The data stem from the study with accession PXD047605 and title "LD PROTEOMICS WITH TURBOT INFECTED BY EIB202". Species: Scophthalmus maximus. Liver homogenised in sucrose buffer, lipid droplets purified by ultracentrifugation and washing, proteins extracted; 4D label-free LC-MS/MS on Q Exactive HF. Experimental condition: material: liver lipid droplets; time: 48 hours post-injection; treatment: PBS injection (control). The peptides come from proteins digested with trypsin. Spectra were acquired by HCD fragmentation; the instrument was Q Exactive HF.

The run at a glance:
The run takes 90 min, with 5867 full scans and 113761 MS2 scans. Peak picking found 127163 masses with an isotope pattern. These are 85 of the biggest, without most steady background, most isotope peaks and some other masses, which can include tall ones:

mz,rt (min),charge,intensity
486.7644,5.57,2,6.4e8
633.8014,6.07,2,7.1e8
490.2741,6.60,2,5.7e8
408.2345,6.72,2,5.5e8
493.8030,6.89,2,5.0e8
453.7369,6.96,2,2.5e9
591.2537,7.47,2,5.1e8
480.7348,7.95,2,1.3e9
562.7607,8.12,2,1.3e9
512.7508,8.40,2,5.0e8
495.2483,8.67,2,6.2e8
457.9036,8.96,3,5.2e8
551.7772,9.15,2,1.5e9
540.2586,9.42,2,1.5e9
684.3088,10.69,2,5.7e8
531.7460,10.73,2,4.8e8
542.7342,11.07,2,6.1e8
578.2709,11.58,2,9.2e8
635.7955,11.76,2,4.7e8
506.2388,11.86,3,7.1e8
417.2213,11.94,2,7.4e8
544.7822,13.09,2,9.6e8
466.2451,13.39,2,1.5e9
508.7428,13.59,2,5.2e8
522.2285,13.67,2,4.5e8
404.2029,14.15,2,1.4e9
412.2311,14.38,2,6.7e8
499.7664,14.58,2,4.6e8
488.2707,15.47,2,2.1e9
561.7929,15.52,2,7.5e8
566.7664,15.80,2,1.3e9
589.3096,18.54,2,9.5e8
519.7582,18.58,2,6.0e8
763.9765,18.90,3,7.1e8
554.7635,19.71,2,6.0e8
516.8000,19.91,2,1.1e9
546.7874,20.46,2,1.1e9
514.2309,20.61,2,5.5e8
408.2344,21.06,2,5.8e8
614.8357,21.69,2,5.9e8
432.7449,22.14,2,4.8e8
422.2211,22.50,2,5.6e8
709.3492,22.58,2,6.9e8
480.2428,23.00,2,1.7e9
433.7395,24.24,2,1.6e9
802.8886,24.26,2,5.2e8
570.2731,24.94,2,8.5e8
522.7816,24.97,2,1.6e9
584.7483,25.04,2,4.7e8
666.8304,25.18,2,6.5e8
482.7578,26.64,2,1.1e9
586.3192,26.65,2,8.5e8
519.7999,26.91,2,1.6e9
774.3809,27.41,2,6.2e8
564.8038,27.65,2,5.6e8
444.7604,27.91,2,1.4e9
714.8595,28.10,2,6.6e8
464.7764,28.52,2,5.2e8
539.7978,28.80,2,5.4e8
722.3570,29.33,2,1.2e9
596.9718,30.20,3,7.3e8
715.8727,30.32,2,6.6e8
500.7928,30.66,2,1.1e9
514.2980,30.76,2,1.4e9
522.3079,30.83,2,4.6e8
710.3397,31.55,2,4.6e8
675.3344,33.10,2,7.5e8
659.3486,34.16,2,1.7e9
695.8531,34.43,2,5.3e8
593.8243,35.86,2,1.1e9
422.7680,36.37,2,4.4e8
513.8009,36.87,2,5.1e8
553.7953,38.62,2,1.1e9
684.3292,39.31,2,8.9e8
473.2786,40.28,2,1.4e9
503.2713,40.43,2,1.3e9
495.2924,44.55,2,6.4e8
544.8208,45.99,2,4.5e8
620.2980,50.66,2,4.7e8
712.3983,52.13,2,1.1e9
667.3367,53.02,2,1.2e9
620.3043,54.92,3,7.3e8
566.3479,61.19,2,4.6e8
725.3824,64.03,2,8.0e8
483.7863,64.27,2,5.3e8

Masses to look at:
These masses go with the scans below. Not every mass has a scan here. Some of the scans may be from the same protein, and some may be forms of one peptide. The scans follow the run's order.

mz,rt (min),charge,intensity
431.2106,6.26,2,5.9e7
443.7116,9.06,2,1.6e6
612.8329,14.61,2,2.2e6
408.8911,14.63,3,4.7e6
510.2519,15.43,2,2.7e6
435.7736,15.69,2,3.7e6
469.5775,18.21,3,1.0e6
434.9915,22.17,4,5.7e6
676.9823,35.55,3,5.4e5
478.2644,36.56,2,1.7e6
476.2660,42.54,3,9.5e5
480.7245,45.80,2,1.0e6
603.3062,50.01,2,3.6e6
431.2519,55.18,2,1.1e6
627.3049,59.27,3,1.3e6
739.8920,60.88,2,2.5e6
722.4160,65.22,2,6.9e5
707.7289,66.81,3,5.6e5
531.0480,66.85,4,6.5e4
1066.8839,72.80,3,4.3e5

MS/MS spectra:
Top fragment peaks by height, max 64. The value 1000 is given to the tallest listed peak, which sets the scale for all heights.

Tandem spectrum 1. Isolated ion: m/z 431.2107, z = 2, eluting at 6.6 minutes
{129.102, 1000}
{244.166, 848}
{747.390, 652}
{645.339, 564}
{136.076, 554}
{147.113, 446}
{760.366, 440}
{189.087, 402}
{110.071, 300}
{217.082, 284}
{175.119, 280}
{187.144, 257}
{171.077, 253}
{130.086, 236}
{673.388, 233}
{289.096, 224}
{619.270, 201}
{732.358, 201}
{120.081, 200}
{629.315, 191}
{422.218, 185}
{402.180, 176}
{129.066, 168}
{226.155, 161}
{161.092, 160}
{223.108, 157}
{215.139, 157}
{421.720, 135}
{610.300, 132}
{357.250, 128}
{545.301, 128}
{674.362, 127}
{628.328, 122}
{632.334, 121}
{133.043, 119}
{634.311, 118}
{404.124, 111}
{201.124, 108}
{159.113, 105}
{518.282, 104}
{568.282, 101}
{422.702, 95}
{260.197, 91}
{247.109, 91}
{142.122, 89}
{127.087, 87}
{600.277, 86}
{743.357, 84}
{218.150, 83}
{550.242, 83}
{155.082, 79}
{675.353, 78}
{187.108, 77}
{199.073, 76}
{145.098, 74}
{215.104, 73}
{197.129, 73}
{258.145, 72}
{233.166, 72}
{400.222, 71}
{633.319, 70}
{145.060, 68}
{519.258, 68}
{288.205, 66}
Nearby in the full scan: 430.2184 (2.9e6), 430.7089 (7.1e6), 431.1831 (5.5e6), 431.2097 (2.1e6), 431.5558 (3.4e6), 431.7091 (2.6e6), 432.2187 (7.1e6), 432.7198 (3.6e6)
Labelled peaks: y1 +K 147.113, y2 +P 244.166, y3 +L 357.250, y5 +C[+57.0215]Q 645.339, y6 +D 760.366, b2 +TD 217.082, y1-H2O 129.102, y1-NH3 130.086, y2-H2O 226.155, b2-H2O 199.073, a2 189.087, precursor-NH3²⁺ 422.702, int. C[+57.0215]QL 402.180, int. DC[+57.0215]Q 404.124, Imm-C(cam) 133.043
Top candidate: TDC[+57.0215]QLPK
Estimated probability: 0.98
Other possibilities: n/a

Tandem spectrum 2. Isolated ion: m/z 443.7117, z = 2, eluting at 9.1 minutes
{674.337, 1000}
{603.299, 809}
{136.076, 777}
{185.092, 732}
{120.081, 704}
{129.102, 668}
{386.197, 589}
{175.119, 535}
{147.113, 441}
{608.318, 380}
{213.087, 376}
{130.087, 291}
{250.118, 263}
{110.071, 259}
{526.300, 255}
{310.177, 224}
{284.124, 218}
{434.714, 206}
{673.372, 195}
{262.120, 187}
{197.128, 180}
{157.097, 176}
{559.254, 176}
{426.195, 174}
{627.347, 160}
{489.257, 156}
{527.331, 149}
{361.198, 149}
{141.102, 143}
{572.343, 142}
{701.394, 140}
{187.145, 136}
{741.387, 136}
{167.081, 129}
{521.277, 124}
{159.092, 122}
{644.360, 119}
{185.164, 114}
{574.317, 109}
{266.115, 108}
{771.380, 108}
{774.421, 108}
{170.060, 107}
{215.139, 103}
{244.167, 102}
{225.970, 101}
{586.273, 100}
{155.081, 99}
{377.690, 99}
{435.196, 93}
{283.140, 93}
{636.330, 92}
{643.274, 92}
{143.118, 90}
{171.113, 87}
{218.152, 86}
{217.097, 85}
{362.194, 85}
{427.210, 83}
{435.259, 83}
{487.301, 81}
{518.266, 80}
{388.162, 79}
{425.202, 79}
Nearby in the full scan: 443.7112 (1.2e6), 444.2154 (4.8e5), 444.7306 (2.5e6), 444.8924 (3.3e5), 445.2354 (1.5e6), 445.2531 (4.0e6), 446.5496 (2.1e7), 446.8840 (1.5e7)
Labelled peaks: y1 +R 175.119, y2 +W 361.198, y3 +Q 489.257, y4 +N 603.299, y5 +A 674.337, y6²⁺ +P 386.197, b2 +DP 213.087, b3 +A 284.124, y4-NH3 586.273, b3-H2O 266.115, a2 185.092, precursor-NH3²⁺ 435.196, int. PAN 283.140, Imm-W 159.092
Top candidate: DPANQWR
Estimated probability: 0.99
Other possibilities: n/a

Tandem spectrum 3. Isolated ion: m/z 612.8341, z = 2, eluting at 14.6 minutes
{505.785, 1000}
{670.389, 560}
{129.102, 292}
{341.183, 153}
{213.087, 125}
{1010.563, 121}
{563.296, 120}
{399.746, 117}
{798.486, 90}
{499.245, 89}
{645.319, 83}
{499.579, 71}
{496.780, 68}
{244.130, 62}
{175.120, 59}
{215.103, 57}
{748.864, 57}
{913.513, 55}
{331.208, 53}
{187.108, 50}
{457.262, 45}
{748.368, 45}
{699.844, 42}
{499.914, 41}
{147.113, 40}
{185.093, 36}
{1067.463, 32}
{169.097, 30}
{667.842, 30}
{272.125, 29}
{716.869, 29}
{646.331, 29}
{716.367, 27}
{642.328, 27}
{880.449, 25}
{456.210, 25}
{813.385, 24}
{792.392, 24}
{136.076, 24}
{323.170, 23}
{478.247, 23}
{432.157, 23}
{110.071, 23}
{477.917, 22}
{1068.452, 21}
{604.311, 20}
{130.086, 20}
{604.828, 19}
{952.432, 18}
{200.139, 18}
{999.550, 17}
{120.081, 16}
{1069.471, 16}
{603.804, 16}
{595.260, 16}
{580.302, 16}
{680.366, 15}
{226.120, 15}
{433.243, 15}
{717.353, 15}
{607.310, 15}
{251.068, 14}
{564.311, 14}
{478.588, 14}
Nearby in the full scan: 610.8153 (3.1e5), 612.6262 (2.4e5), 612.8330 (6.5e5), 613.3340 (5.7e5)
Labelled peaks: y1 +R 175.120, y3 +GV 331.208, y6 +PLE 670.389, y7 +K 798.486, y7²⁺ 399.746, y8 +D 913.513, y8²⁺ 457.262, y9 +P 1010.563, y9²⁺ 505.785, y10²⁺ +D 563.296, b2 +VD 215.103, y9-H2O²⁺ 496.780, a2 187.108, int. DP-CO 185.093, int. DP 213.087, int. DK 244.130, int. PDK 341.183, int. DPDK 456.210, int. PDKPLE 680.366
Top candidate: VDPDKPLEGVR
Estimated probability: 0.99
Other possibilities: n/a

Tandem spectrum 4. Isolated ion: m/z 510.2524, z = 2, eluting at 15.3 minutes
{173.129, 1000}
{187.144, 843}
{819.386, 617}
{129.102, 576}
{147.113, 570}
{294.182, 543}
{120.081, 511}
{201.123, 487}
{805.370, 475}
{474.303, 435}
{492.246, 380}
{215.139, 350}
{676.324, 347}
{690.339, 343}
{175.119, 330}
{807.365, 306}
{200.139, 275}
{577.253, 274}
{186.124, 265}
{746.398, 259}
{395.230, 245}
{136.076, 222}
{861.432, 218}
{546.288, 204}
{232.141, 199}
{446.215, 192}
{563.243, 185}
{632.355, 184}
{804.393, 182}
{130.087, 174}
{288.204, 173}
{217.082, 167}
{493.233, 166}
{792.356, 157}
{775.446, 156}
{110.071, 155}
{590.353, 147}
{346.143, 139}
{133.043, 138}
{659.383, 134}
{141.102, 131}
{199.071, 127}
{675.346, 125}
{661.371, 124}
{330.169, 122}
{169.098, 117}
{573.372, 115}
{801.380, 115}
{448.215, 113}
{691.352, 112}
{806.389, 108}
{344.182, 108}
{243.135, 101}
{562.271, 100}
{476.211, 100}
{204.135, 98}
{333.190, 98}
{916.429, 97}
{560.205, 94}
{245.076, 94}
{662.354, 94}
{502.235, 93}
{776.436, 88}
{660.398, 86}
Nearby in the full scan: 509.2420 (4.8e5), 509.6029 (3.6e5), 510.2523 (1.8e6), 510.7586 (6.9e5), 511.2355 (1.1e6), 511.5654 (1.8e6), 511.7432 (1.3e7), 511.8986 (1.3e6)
Labelled peaks: y1 +R 175.119, y2 +I 288.204, y4 +SV 474.303, y5 +V 573.372, y6 +S 660.398, b2 +ED 245.076, a2 217.082
Top candidate: EDDSVSVIR
Estimated probability: 0.90
Other possibilities: n/a

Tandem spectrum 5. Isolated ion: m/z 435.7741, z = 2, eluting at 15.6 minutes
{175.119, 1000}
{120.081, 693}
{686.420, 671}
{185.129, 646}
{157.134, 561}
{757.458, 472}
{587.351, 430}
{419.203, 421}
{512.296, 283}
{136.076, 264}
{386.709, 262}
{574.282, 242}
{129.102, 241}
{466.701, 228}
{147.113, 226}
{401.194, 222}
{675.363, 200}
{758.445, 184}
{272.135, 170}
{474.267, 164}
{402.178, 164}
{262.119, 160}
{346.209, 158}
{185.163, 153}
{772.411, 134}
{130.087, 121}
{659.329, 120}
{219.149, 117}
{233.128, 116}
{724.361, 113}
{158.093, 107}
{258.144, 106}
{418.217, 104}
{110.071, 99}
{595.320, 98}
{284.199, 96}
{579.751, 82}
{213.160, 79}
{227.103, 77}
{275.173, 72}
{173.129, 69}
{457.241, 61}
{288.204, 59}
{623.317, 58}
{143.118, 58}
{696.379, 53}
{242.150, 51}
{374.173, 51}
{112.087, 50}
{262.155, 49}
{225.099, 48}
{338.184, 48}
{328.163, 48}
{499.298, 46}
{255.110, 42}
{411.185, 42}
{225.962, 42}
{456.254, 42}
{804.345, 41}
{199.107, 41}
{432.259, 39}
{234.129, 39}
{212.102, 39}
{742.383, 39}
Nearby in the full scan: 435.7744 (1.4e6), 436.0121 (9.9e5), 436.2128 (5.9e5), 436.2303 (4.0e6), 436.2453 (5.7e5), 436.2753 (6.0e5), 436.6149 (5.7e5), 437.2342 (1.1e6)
Labelled peaks: y1 +K 147.113, y2 +Q 275.173, y3 +A 346.209, y4 +Q 474.267, y5 +L 587.351, y6 +V 686.420, y7 +A 757.458, b2 +LA 185.129, b3 +V 284.199, y1-H2O 129.102, y1-NH3 130.087, y2-NH3 258.144, y4-H2O 456.254, y4-NH3 457.241, a2 157.134, int. QAQ 328.163
Top candidate: LAVLQAQK
Estimated probability: 0.99
Other possibilities: n/a

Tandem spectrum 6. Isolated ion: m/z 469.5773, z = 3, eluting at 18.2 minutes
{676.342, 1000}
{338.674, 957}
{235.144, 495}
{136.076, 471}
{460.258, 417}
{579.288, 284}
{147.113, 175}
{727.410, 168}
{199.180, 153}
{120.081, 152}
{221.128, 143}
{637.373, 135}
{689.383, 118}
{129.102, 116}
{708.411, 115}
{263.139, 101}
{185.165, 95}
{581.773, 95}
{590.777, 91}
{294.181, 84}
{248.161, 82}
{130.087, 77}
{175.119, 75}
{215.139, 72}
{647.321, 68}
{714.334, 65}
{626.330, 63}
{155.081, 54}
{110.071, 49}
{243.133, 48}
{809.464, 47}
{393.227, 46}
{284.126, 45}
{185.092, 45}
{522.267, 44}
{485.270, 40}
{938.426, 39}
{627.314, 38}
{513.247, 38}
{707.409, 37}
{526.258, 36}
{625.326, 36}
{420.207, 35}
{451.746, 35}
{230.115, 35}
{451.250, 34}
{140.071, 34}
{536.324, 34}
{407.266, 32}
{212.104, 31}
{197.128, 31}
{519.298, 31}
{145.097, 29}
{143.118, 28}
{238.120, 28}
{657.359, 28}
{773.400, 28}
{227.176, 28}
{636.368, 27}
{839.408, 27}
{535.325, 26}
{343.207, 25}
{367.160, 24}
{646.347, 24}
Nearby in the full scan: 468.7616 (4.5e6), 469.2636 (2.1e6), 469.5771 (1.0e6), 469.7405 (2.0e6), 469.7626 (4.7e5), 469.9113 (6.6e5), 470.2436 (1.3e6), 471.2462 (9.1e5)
Labelled peaks: y1 +K 147.113, y2 +T 248.161, y6 714.334, y8 +SH 938.426, y9²⁺ +L 526.258, y10²⁺ +E 590.777, y11²⁺ +L 647.321, b2 +LL 227.176, y1-H2O 129.102, y1-NH3 130.087, y10-H2O²⁺ 581.773, a2 199.180, Imm-H 110.071, Imm-Y 136.076
Top candidate: LLELSHSYSETK
Estimated probability: 0.99
Other possibilities: n/a

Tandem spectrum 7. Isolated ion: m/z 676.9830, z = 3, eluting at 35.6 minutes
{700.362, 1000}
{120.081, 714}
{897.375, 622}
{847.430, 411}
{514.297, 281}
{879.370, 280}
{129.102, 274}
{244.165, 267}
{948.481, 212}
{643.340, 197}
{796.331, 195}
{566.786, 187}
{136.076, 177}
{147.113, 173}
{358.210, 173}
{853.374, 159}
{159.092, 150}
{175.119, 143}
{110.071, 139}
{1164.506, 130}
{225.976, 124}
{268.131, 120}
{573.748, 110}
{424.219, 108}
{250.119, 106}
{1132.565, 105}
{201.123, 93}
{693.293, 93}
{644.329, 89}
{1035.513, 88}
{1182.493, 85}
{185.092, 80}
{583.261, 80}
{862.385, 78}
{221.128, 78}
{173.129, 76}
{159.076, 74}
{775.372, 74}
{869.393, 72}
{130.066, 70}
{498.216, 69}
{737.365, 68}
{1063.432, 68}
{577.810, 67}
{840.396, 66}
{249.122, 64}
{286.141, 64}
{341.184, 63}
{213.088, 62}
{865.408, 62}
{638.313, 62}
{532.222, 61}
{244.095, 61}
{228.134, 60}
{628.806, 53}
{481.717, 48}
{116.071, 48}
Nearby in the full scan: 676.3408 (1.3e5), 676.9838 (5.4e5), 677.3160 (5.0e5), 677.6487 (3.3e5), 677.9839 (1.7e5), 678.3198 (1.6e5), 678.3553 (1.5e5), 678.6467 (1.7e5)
Labelled peaks: y1 +K 147.113, y2 +P 244.165, y3 +N 358.210, y5 +GV 514.297, y6 +E 643.340, y7 +G 700.362, y8 +F 847.430, y8²⁺ 424.219, y9 +T 948.481, y10 +S 1035.513, y11 +P 1132.565, y11²⁺ 566.786, b6 796.331, b7 +T 897.375, b10 +PST 1182.493, y1-H2O 129.102, y3-NH3 341.184, b7-H2O 879.370, b9-H2O²⁺ 532.222, b10-H2O 1164.506, int. PS 185.092, int. TF-CO 221.128, int. GEG 244.095, int. TF 249.122, int. TPS-H2O 268.131, int. TPS 286.141, Imm-H 110.071, Imm-F 120.081, Imm-W 159.092
Top candidate: WEDHDLTPSTFGEGVNPK
Estimated probability: 0.99
Other possibilities: n/a

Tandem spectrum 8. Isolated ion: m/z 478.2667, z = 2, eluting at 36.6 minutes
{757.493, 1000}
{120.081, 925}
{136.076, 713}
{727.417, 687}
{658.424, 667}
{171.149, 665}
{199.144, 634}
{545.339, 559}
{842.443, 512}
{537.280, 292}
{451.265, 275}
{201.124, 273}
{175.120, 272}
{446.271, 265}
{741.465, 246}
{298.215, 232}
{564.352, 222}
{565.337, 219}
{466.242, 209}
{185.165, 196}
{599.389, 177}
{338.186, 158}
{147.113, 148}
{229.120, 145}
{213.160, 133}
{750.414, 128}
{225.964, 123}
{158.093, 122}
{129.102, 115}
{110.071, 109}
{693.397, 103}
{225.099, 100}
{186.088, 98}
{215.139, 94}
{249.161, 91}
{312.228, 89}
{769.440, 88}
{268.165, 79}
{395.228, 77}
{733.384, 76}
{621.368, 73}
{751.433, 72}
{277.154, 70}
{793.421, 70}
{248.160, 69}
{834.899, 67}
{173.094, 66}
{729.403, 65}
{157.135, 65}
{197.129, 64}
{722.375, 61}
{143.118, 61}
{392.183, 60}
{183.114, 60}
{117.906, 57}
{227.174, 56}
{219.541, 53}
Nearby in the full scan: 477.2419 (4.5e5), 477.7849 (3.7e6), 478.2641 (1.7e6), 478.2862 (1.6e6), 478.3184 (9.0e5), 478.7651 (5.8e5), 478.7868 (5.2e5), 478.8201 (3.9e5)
Labelled peaks: y1 +R 175.120, y2 +Y 338.186, y3 +L 451.265, y4 +I 564.352, y5 +Y 727.417, y6 +D 842.443, b2 +ID 229.120, b3 +Y 392.183, y1-NH3 158.093, a2 201.124, Imm-Y 136.076
Top candidate: IDYILYR
Estimated probability: 0.99
Other possibilities: n/a

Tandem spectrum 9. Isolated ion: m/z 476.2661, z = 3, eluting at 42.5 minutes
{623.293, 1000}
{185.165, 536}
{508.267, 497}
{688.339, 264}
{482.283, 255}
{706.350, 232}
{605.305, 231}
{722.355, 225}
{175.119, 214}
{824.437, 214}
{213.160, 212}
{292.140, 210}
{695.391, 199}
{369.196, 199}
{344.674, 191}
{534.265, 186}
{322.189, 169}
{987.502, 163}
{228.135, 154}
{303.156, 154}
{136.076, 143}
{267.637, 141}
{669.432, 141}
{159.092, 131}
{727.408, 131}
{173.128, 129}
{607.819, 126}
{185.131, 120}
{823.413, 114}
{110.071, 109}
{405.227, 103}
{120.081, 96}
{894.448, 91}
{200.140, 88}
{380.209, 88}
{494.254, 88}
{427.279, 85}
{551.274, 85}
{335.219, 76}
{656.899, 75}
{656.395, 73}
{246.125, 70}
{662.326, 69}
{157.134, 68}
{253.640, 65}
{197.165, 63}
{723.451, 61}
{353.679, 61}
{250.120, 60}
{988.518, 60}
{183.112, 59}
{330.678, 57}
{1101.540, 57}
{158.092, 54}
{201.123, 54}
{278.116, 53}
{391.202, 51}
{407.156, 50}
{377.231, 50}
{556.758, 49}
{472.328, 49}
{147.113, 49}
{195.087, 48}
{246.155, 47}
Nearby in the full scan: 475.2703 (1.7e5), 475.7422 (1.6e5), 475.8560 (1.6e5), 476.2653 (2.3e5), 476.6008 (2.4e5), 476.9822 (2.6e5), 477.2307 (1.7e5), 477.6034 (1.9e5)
Labelled peaks: y1 +R 175.119, y3 +GH 369.196, y4 +L 482.283, y6 +NV 695.391, y7 +E 824.437, y8 +Y 987.502, y8²⁺ 494.254, y9 +N 1101.540, y9²⁺ 551.274, y10²⁺ +L 607.819, b2 +LV 213.160, y1-NH3 158.092, a2 185.165, int. NYE 407.156, Imm-H 110.071, Imm-Y 136.076
Top candidate: LVLNYENVLGHR
Estimated probability: 0.99
Other possibilities: n/a

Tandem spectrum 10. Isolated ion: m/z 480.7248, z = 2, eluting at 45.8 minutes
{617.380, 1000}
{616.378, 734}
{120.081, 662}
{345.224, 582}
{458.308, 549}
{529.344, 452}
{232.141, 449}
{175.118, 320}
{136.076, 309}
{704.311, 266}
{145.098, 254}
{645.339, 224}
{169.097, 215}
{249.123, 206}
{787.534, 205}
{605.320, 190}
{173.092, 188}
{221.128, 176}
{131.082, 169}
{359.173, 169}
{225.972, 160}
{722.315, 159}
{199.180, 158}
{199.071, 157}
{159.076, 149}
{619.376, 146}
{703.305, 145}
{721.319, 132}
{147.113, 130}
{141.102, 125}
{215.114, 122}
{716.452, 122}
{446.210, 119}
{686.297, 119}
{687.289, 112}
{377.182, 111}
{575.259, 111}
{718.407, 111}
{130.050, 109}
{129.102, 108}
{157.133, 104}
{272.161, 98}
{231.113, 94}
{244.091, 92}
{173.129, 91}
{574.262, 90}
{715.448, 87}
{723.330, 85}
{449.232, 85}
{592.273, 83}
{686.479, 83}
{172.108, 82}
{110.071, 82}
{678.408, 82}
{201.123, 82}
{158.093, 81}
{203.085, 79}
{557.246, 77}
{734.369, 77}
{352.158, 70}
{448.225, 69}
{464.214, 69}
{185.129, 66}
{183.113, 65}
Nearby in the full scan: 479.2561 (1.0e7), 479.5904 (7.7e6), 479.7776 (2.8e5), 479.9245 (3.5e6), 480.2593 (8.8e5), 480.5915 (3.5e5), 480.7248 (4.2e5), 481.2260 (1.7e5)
Labelled peaks: -
Top candidate: not identified

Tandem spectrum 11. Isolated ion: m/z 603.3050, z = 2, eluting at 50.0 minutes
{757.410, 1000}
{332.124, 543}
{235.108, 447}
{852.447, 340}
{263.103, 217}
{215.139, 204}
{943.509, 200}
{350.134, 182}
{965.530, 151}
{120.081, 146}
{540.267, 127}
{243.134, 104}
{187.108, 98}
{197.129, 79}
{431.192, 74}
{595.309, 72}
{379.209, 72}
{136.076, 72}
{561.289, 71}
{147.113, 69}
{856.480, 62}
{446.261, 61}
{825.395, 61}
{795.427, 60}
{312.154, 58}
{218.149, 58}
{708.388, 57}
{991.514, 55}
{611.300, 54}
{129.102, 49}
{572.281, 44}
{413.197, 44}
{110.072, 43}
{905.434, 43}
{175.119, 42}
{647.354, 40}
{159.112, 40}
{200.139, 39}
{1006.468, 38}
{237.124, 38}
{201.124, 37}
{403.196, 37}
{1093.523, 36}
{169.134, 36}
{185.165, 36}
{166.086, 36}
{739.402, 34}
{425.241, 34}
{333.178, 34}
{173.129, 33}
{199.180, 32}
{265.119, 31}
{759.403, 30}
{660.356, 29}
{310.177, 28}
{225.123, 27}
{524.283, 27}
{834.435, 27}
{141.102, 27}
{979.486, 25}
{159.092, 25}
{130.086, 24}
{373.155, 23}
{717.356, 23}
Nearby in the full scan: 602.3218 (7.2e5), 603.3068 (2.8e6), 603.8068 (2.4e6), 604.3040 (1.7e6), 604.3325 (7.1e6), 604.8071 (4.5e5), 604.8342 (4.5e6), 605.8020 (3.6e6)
Labelled peaks: y1 +K 147.113, y2 +A 218.149, y3 +D 333.178, y4 +L 446.261, y5 +D 561.289, y6 +V 660.356, y7 +P 757.410, y7²⁺ 379.209, y8 +V 856.480, y9 +S 943.509, b2 +DF 263.103, b3 +S 350.134, y1-H2O 129.102, y1-NH3 130.086, y2-H2O 200.139, y2-NH3 201.124, y7-H2O 739.402, b3-H2O 332.124, b4-H2O 431.192, a2 235.108, int. SV-CO 159.112, int. VP-CO 169.134, int. SV 187.108, int. VP 197.129, int. PVD 312.154, int. PVDL 425.241, int. PVDLD 540.267, int. PVDLDA 611.300, Imm-F 120.081
Top candidate: DFSVPVDLDAK
Estimated probability: 0.99
Other possibilities: n/a

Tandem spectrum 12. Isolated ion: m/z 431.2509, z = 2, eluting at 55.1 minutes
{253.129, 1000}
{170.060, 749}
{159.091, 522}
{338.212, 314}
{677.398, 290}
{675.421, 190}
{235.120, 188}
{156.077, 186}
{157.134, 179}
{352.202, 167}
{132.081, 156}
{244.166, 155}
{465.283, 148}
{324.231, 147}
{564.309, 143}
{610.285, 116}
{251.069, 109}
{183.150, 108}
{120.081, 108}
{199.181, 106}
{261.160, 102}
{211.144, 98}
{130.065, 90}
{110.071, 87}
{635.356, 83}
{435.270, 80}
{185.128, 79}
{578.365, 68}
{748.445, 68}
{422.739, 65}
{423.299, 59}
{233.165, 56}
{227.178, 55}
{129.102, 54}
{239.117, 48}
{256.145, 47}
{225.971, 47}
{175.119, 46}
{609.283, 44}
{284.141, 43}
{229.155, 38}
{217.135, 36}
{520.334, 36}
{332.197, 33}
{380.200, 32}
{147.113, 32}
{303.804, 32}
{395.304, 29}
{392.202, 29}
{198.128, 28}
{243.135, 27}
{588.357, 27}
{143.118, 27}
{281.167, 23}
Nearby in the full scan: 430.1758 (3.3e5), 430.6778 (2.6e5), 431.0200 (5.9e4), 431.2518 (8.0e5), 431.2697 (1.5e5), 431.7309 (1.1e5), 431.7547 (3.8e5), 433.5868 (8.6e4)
Labelled peaks: y1 +H 156.077, y2 +P 253.129, y3 +V 352.202, y4 +L 465.283, y5 +L 578.365, y6 +P 675.421, y6²⁺ 338.212, b2 +WP 284.141, y2-H2O 235.120, a2 256.145, precursor-NH3²⁺ 422.739, int. PL-CO 183.150, int. LL-CO 199.181, int. PL 211.144, int. LL 227.178, int. PLL 324.231, int. PLLV 423.299, Imm-H 110.071, Imm-W 159.091
Top candidate: WPLLVPH
Estimated probability: 0.99
Other possibilities: n/a

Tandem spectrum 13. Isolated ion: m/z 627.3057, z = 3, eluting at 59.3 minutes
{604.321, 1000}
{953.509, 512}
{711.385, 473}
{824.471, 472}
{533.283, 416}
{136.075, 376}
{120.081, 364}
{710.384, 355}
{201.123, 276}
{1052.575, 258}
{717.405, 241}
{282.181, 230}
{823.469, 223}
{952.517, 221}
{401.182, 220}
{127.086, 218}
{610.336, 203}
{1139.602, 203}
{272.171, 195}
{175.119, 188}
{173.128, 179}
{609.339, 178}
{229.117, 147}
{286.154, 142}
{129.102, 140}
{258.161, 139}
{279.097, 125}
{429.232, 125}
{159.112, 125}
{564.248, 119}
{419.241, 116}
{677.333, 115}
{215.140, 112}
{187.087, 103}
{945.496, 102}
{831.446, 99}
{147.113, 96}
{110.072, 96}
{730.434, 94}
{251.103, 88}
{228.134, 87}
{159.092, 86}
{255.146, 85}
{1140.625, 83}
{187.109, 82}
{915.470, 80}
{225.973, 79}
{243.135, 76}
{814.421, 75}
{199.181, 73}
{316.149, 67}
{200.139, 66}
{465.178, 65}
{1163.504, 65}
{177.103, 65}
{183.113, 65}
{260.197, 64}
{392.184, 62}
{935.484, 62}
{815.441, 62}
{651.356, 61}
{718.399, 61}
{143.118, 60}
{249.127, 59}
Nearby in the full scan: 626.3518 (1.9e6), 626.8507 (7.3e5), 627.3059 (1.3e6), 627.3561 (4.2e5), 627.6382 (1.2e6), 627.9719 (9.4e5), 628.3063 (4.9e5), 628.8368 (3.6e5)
Labelled peaks: y1 +R 175.119, y2 +P 272.171, y3 +F 419.241, y4 +N 533.283, y5 +A 604.321, y6 +L 717.405, y7 +N 831.446, y8 +N 945.496, b2 +VW 286.154, b3 +D 401.182, b4 +Y 564.248, b5 +I 677.333, b9 1163.504, y2-NH3 255.146, y7-NH3 814.421, a2 258.161, int. DYI 392.184, int. WDY 465.178, Imm-F 120.081, Imm-Y 136.075, Imm-W 159.092
Top candidate: VWDYIEENNLANFPR
Estimated probability: 0.99
Other possibilities: n/a

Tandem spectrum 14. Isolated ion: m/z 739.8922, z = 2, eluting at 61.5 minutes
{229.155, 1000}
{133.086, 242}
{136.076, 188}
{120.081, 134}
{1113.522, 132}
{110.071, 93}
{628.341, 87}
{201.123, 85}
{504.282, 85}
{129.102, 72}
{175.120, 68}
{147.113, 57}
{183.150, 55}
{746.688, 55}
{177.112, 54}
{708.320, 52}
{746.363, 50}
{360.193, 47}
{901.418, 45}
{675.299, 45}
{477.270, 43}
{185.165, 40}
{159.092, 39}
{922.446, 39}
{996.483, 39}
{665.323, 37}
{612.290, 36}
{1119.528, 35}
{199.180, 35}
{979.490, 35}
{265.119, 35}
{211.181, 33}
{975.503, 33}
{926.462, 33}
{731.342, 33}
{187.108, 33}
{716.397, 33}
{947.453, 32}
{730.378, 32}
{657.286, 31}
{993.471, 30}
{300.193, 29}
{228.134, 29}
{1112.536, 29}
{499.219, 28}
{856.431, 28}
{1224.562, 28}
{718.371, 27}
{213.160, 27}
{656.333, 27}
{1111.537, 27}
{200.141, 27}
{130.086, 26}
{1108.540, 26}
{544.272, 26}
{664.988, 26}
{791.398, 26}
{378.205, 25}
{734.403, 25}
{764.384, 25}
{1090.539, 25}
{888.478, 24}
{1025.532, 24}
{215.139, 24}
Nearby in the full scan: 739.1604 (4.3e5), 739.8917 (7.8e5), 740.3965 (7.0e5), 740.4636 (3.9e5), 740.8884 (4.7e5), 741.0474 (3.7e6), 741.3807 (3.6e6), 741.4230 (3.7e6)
Labelled peaks: -
Top candidate: none found

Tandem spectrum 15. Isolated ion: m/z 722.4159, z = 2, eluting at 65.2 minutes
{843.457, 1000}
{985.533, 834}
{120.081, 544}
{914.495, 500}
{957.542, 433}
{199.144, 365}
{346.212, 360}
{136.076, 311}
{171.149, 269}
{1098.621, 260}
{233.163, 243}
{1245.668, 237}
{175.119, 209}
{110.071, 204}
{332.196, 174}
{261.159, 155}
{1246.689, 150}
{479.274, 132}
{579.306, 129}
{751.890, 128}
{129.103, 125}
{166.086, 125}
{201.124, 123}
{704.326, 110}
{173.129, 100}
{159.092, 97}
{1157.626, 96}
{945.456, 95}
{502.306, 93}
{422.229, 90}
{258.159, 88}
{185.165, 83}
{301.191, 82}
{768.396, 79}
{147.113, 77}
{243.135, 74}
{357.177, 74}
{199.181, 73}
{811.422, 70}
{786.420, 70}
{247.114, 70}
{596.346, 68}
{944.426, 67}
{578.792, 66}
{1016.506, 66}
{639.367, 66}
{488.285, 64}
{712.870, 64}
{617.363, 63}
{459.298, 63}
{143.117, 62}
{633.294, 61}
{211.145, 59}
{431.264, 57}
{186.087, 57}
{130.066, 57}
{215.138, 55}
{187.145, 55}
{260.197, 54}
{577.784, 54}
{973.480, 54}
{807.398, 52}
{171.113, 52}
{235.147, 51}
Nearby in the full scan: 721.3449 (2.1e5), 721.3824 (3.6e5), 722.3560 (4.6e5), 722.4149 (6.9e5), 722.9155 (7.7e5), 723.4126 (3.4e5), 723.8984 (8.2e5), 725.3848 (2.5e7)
Labelled peaks: y1 +R 175.119, y5 617.363, y7 +PE 843.457, y7²⁺ 422.229, y8 +A 914.495, y9 +A 985.533, y10 +I 1098.621, b2 +VV 199.144, b3 +F 346.212, b4 +I 459.298, a2 171.149, int. TL-CO 187.145, int. TL 215.138, int. FI-CO 233.163, int. EL 243.135, int. FI 261.159, int. FIA 332.196, int. VFIA 431.264, Imm-F 120.081
Top candidate: VVFIAAPELDTLR
Estimated probability: 0.99
Other possibilities: n/a

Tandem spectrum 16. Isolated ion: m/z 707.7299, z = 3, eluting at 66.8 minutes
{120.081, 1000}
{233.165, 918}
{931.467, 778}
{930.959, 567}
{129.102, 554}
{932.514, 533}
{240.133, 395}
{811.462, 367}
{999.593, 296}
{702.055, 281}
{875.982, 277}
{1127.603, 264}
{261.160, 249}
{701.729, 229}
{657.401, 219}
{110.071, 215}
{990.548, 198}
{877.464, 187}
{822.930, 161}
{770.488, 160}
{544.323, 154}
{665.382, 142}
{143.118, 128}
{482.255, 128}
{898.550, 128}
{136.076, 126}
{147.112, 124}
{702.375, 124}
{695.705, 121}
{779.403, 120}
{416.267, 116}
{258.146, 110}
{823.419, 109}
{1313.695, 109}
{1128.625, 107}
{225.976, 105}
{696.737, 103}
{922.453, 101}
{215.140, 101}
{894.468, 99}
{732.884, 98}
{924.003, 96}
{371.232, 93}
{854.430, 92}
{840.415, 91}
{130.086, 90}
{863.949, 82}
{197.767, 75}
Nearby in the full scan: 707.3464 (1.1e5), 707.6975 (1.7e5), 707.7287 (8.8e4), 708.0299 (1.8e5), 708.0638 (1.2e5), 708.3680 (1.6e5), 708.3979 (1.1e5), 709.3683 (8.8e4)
Labelled peaks: y4 416.267, y5 +Q 544.323, y6 +L 657.401, y7 +L 770.488, y8 +Q 898.550, y9 +T 999.593, y15²⁺ 811.462, y16²⁺ +E 875.982, y17²⁺ +L 932.514, b2 +EK 258.146, b3 +L 371.232, b13²⁺ 732.884, y17-NH3²⁺ 924.003, b2-H2O 240.133, b4-H2O 482.255, b8-H2O 854.430, precursor-H2O³⁺ 701.729, precursor-NH3³⁺ 702.055, Imm-H 110.071
Top candidate: EKLEGEVSHLTQLLQGALR
Estimated probability: 0.99
Other possibilities: n/a

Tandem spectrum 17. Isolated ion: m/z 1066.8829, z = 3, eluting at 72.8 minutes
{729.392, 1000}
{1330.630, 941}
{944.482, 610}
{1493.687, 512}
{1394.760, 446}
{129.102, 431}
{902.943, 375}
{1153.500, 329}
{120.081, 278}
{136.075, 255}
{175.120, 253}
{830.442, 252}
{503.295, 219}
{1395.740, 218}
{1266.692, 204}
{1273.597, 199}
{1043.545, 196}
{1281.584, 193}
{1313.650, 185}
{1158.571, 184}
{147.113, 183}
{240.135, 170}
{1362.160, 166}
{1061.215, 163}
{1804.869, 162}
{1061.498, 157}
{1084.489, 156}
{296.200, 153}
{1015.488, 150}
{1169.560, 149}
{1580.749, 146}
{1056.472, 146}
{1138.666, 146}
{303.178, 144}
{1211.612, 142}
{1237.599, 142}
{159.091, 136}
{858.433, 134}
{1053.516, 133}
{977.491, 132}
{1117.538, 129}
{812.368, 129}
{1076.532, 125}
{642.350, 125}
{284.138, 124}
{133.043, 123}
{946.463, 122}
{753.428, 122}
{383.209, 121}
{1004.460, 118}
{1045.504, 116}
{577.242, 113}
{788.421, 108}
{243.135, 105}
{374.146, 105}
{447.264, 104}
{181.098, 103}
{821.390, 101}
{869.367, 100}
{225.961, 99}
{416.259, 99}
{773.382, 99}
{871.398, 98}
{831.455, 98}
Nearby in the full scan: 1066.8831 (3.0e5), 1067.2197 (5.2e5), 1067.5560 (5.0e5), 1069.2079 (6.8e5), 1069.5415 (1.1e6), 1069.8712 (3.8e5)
Labelled peaks: y1 +R 175.120, y2 +Q 303.178, y3 +L 416.259, y4 +S 503.295, y6 +PE 729.392, y7 +T 830.442, y8 +N 944.482, y9 +V 1043.545, y10 +D 1158.571, y11 +D 1273.597, y12 +G 1330.630, y13 +Y 1493.687, y16 +PTL 1804.869, y16²⁺ 902.943, b6 753.428, b11 1266.692, b12 +Q 1394.760, b2-H2O 240.135, b14-NH3²⁺ 788.421, precursor-NH3³⁺ 1061.215, int. LE 243.135, int. PW 284.138, int. PWV 383.209, Imm-Y 136.075, Imm-W 159.091
Top candidate: EKPWVIGTLLEQPTLYGDDVNTPESLQR
Estimated probability: 0.98
Other possibilities: n/a

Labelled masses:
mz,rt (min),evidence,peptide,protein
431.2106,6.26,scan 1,TDC[+57.0215]QLPK,MTHFSD
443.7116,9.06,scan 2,DPANQWR,Putative V-type proton ATPase subunit S1 (A0A2U9C0V9)
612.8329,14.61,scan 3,VDPDKPLEGVR,MTHFSD
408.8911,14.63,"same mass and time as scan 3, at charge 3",VDPDKPLEGVR,MTHFSD
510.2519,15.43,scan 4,EDDSVSVIR,Uncharacterized protein (A0A6A4S858)
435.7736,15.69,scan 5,LAVLQAQK,MTHFSD
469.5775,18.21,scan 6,LLELSHSYSETK,Uncharacterized protein (A0A6A4S858)
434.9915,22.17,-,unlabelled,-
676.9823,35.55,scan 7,WEDHDLTPSTFGEGVNPK,Putative V-type proton ATPase subunit S1 (A0A2U9C0V9)
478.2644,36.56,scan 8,IDYILYR,Mitochondrial assembly of ribosomal large subunit protein 1 (A0A6A4TLK7)
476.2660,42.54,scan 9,LVLNYENVLGHR,Putative V-type proton ATPase subunit S1 (A0A2U9C0V9)
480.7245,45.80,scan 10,unlabelled,-
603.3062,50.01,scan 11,DFSVPVDLDAK,MTHFSD
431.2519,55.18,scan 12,WPLLVPH,Putative V-type proton ATPase subunit S1 (A0A2U9C0V9)
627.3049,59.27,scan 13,VWDYIEENNLANFPR,MTHFSD
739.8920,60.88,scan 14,unlabelled,-
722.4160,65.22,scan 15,VVFIAAPELDTLR,Mitochondrial assembly of ribosomal large subunit protein 1 (A0A6A4TLK7)
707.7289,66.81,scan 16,EKLEGEVSHLTQLLQGALR,Uncharacterized protein (A0A6A4S858)
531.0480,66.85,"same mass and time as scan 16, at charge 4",EKLEGEVSHLTQLLQGALR,Uncharacterized protein (A0A6A4S858)
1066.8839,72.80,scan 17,EKPWVIGTLLEQPTLYGDDVNTPESLQR,Mitochondrial assembly of ribosomal large subunit protein 1 (A0A6A4TLK7)

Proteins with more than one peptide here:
- Scans 1, 3, 5, 11 and 13: 5 peptides of Methenyltetrahydrofolate synthase domain-containing protein (MTHFSD, A0A8D3DX42). These scans cover residues 20-34, 98-116, 155-165 and 247-253 of its 510 residues.
- Scans 2, 7, 9 and 12: 4 peptides of Putative V-type proton ATPase subunit S1 (SMAX5B_014931, A0A2U9C0V9). These scans cover residues 293-310, 323-334, 395-401 and 405-411 of its 487 residues.
- Scans 4, 6 and 16: 3 peptides of Uncharacterized protein (F2P81_015951, A0A6A4S858). These scans cover residues 537-545, 764-775 and 913-931 of its 1157 residues.
- Scans 8, 15 and 17: 3 peptides of Mitochondrial assembly of ribosomal large subunit protein 1 (F2P81_001857, A0A6A4TLK7). These scans cover residues 365-392, 429-435 and 1144-1156 of its 1231 residues.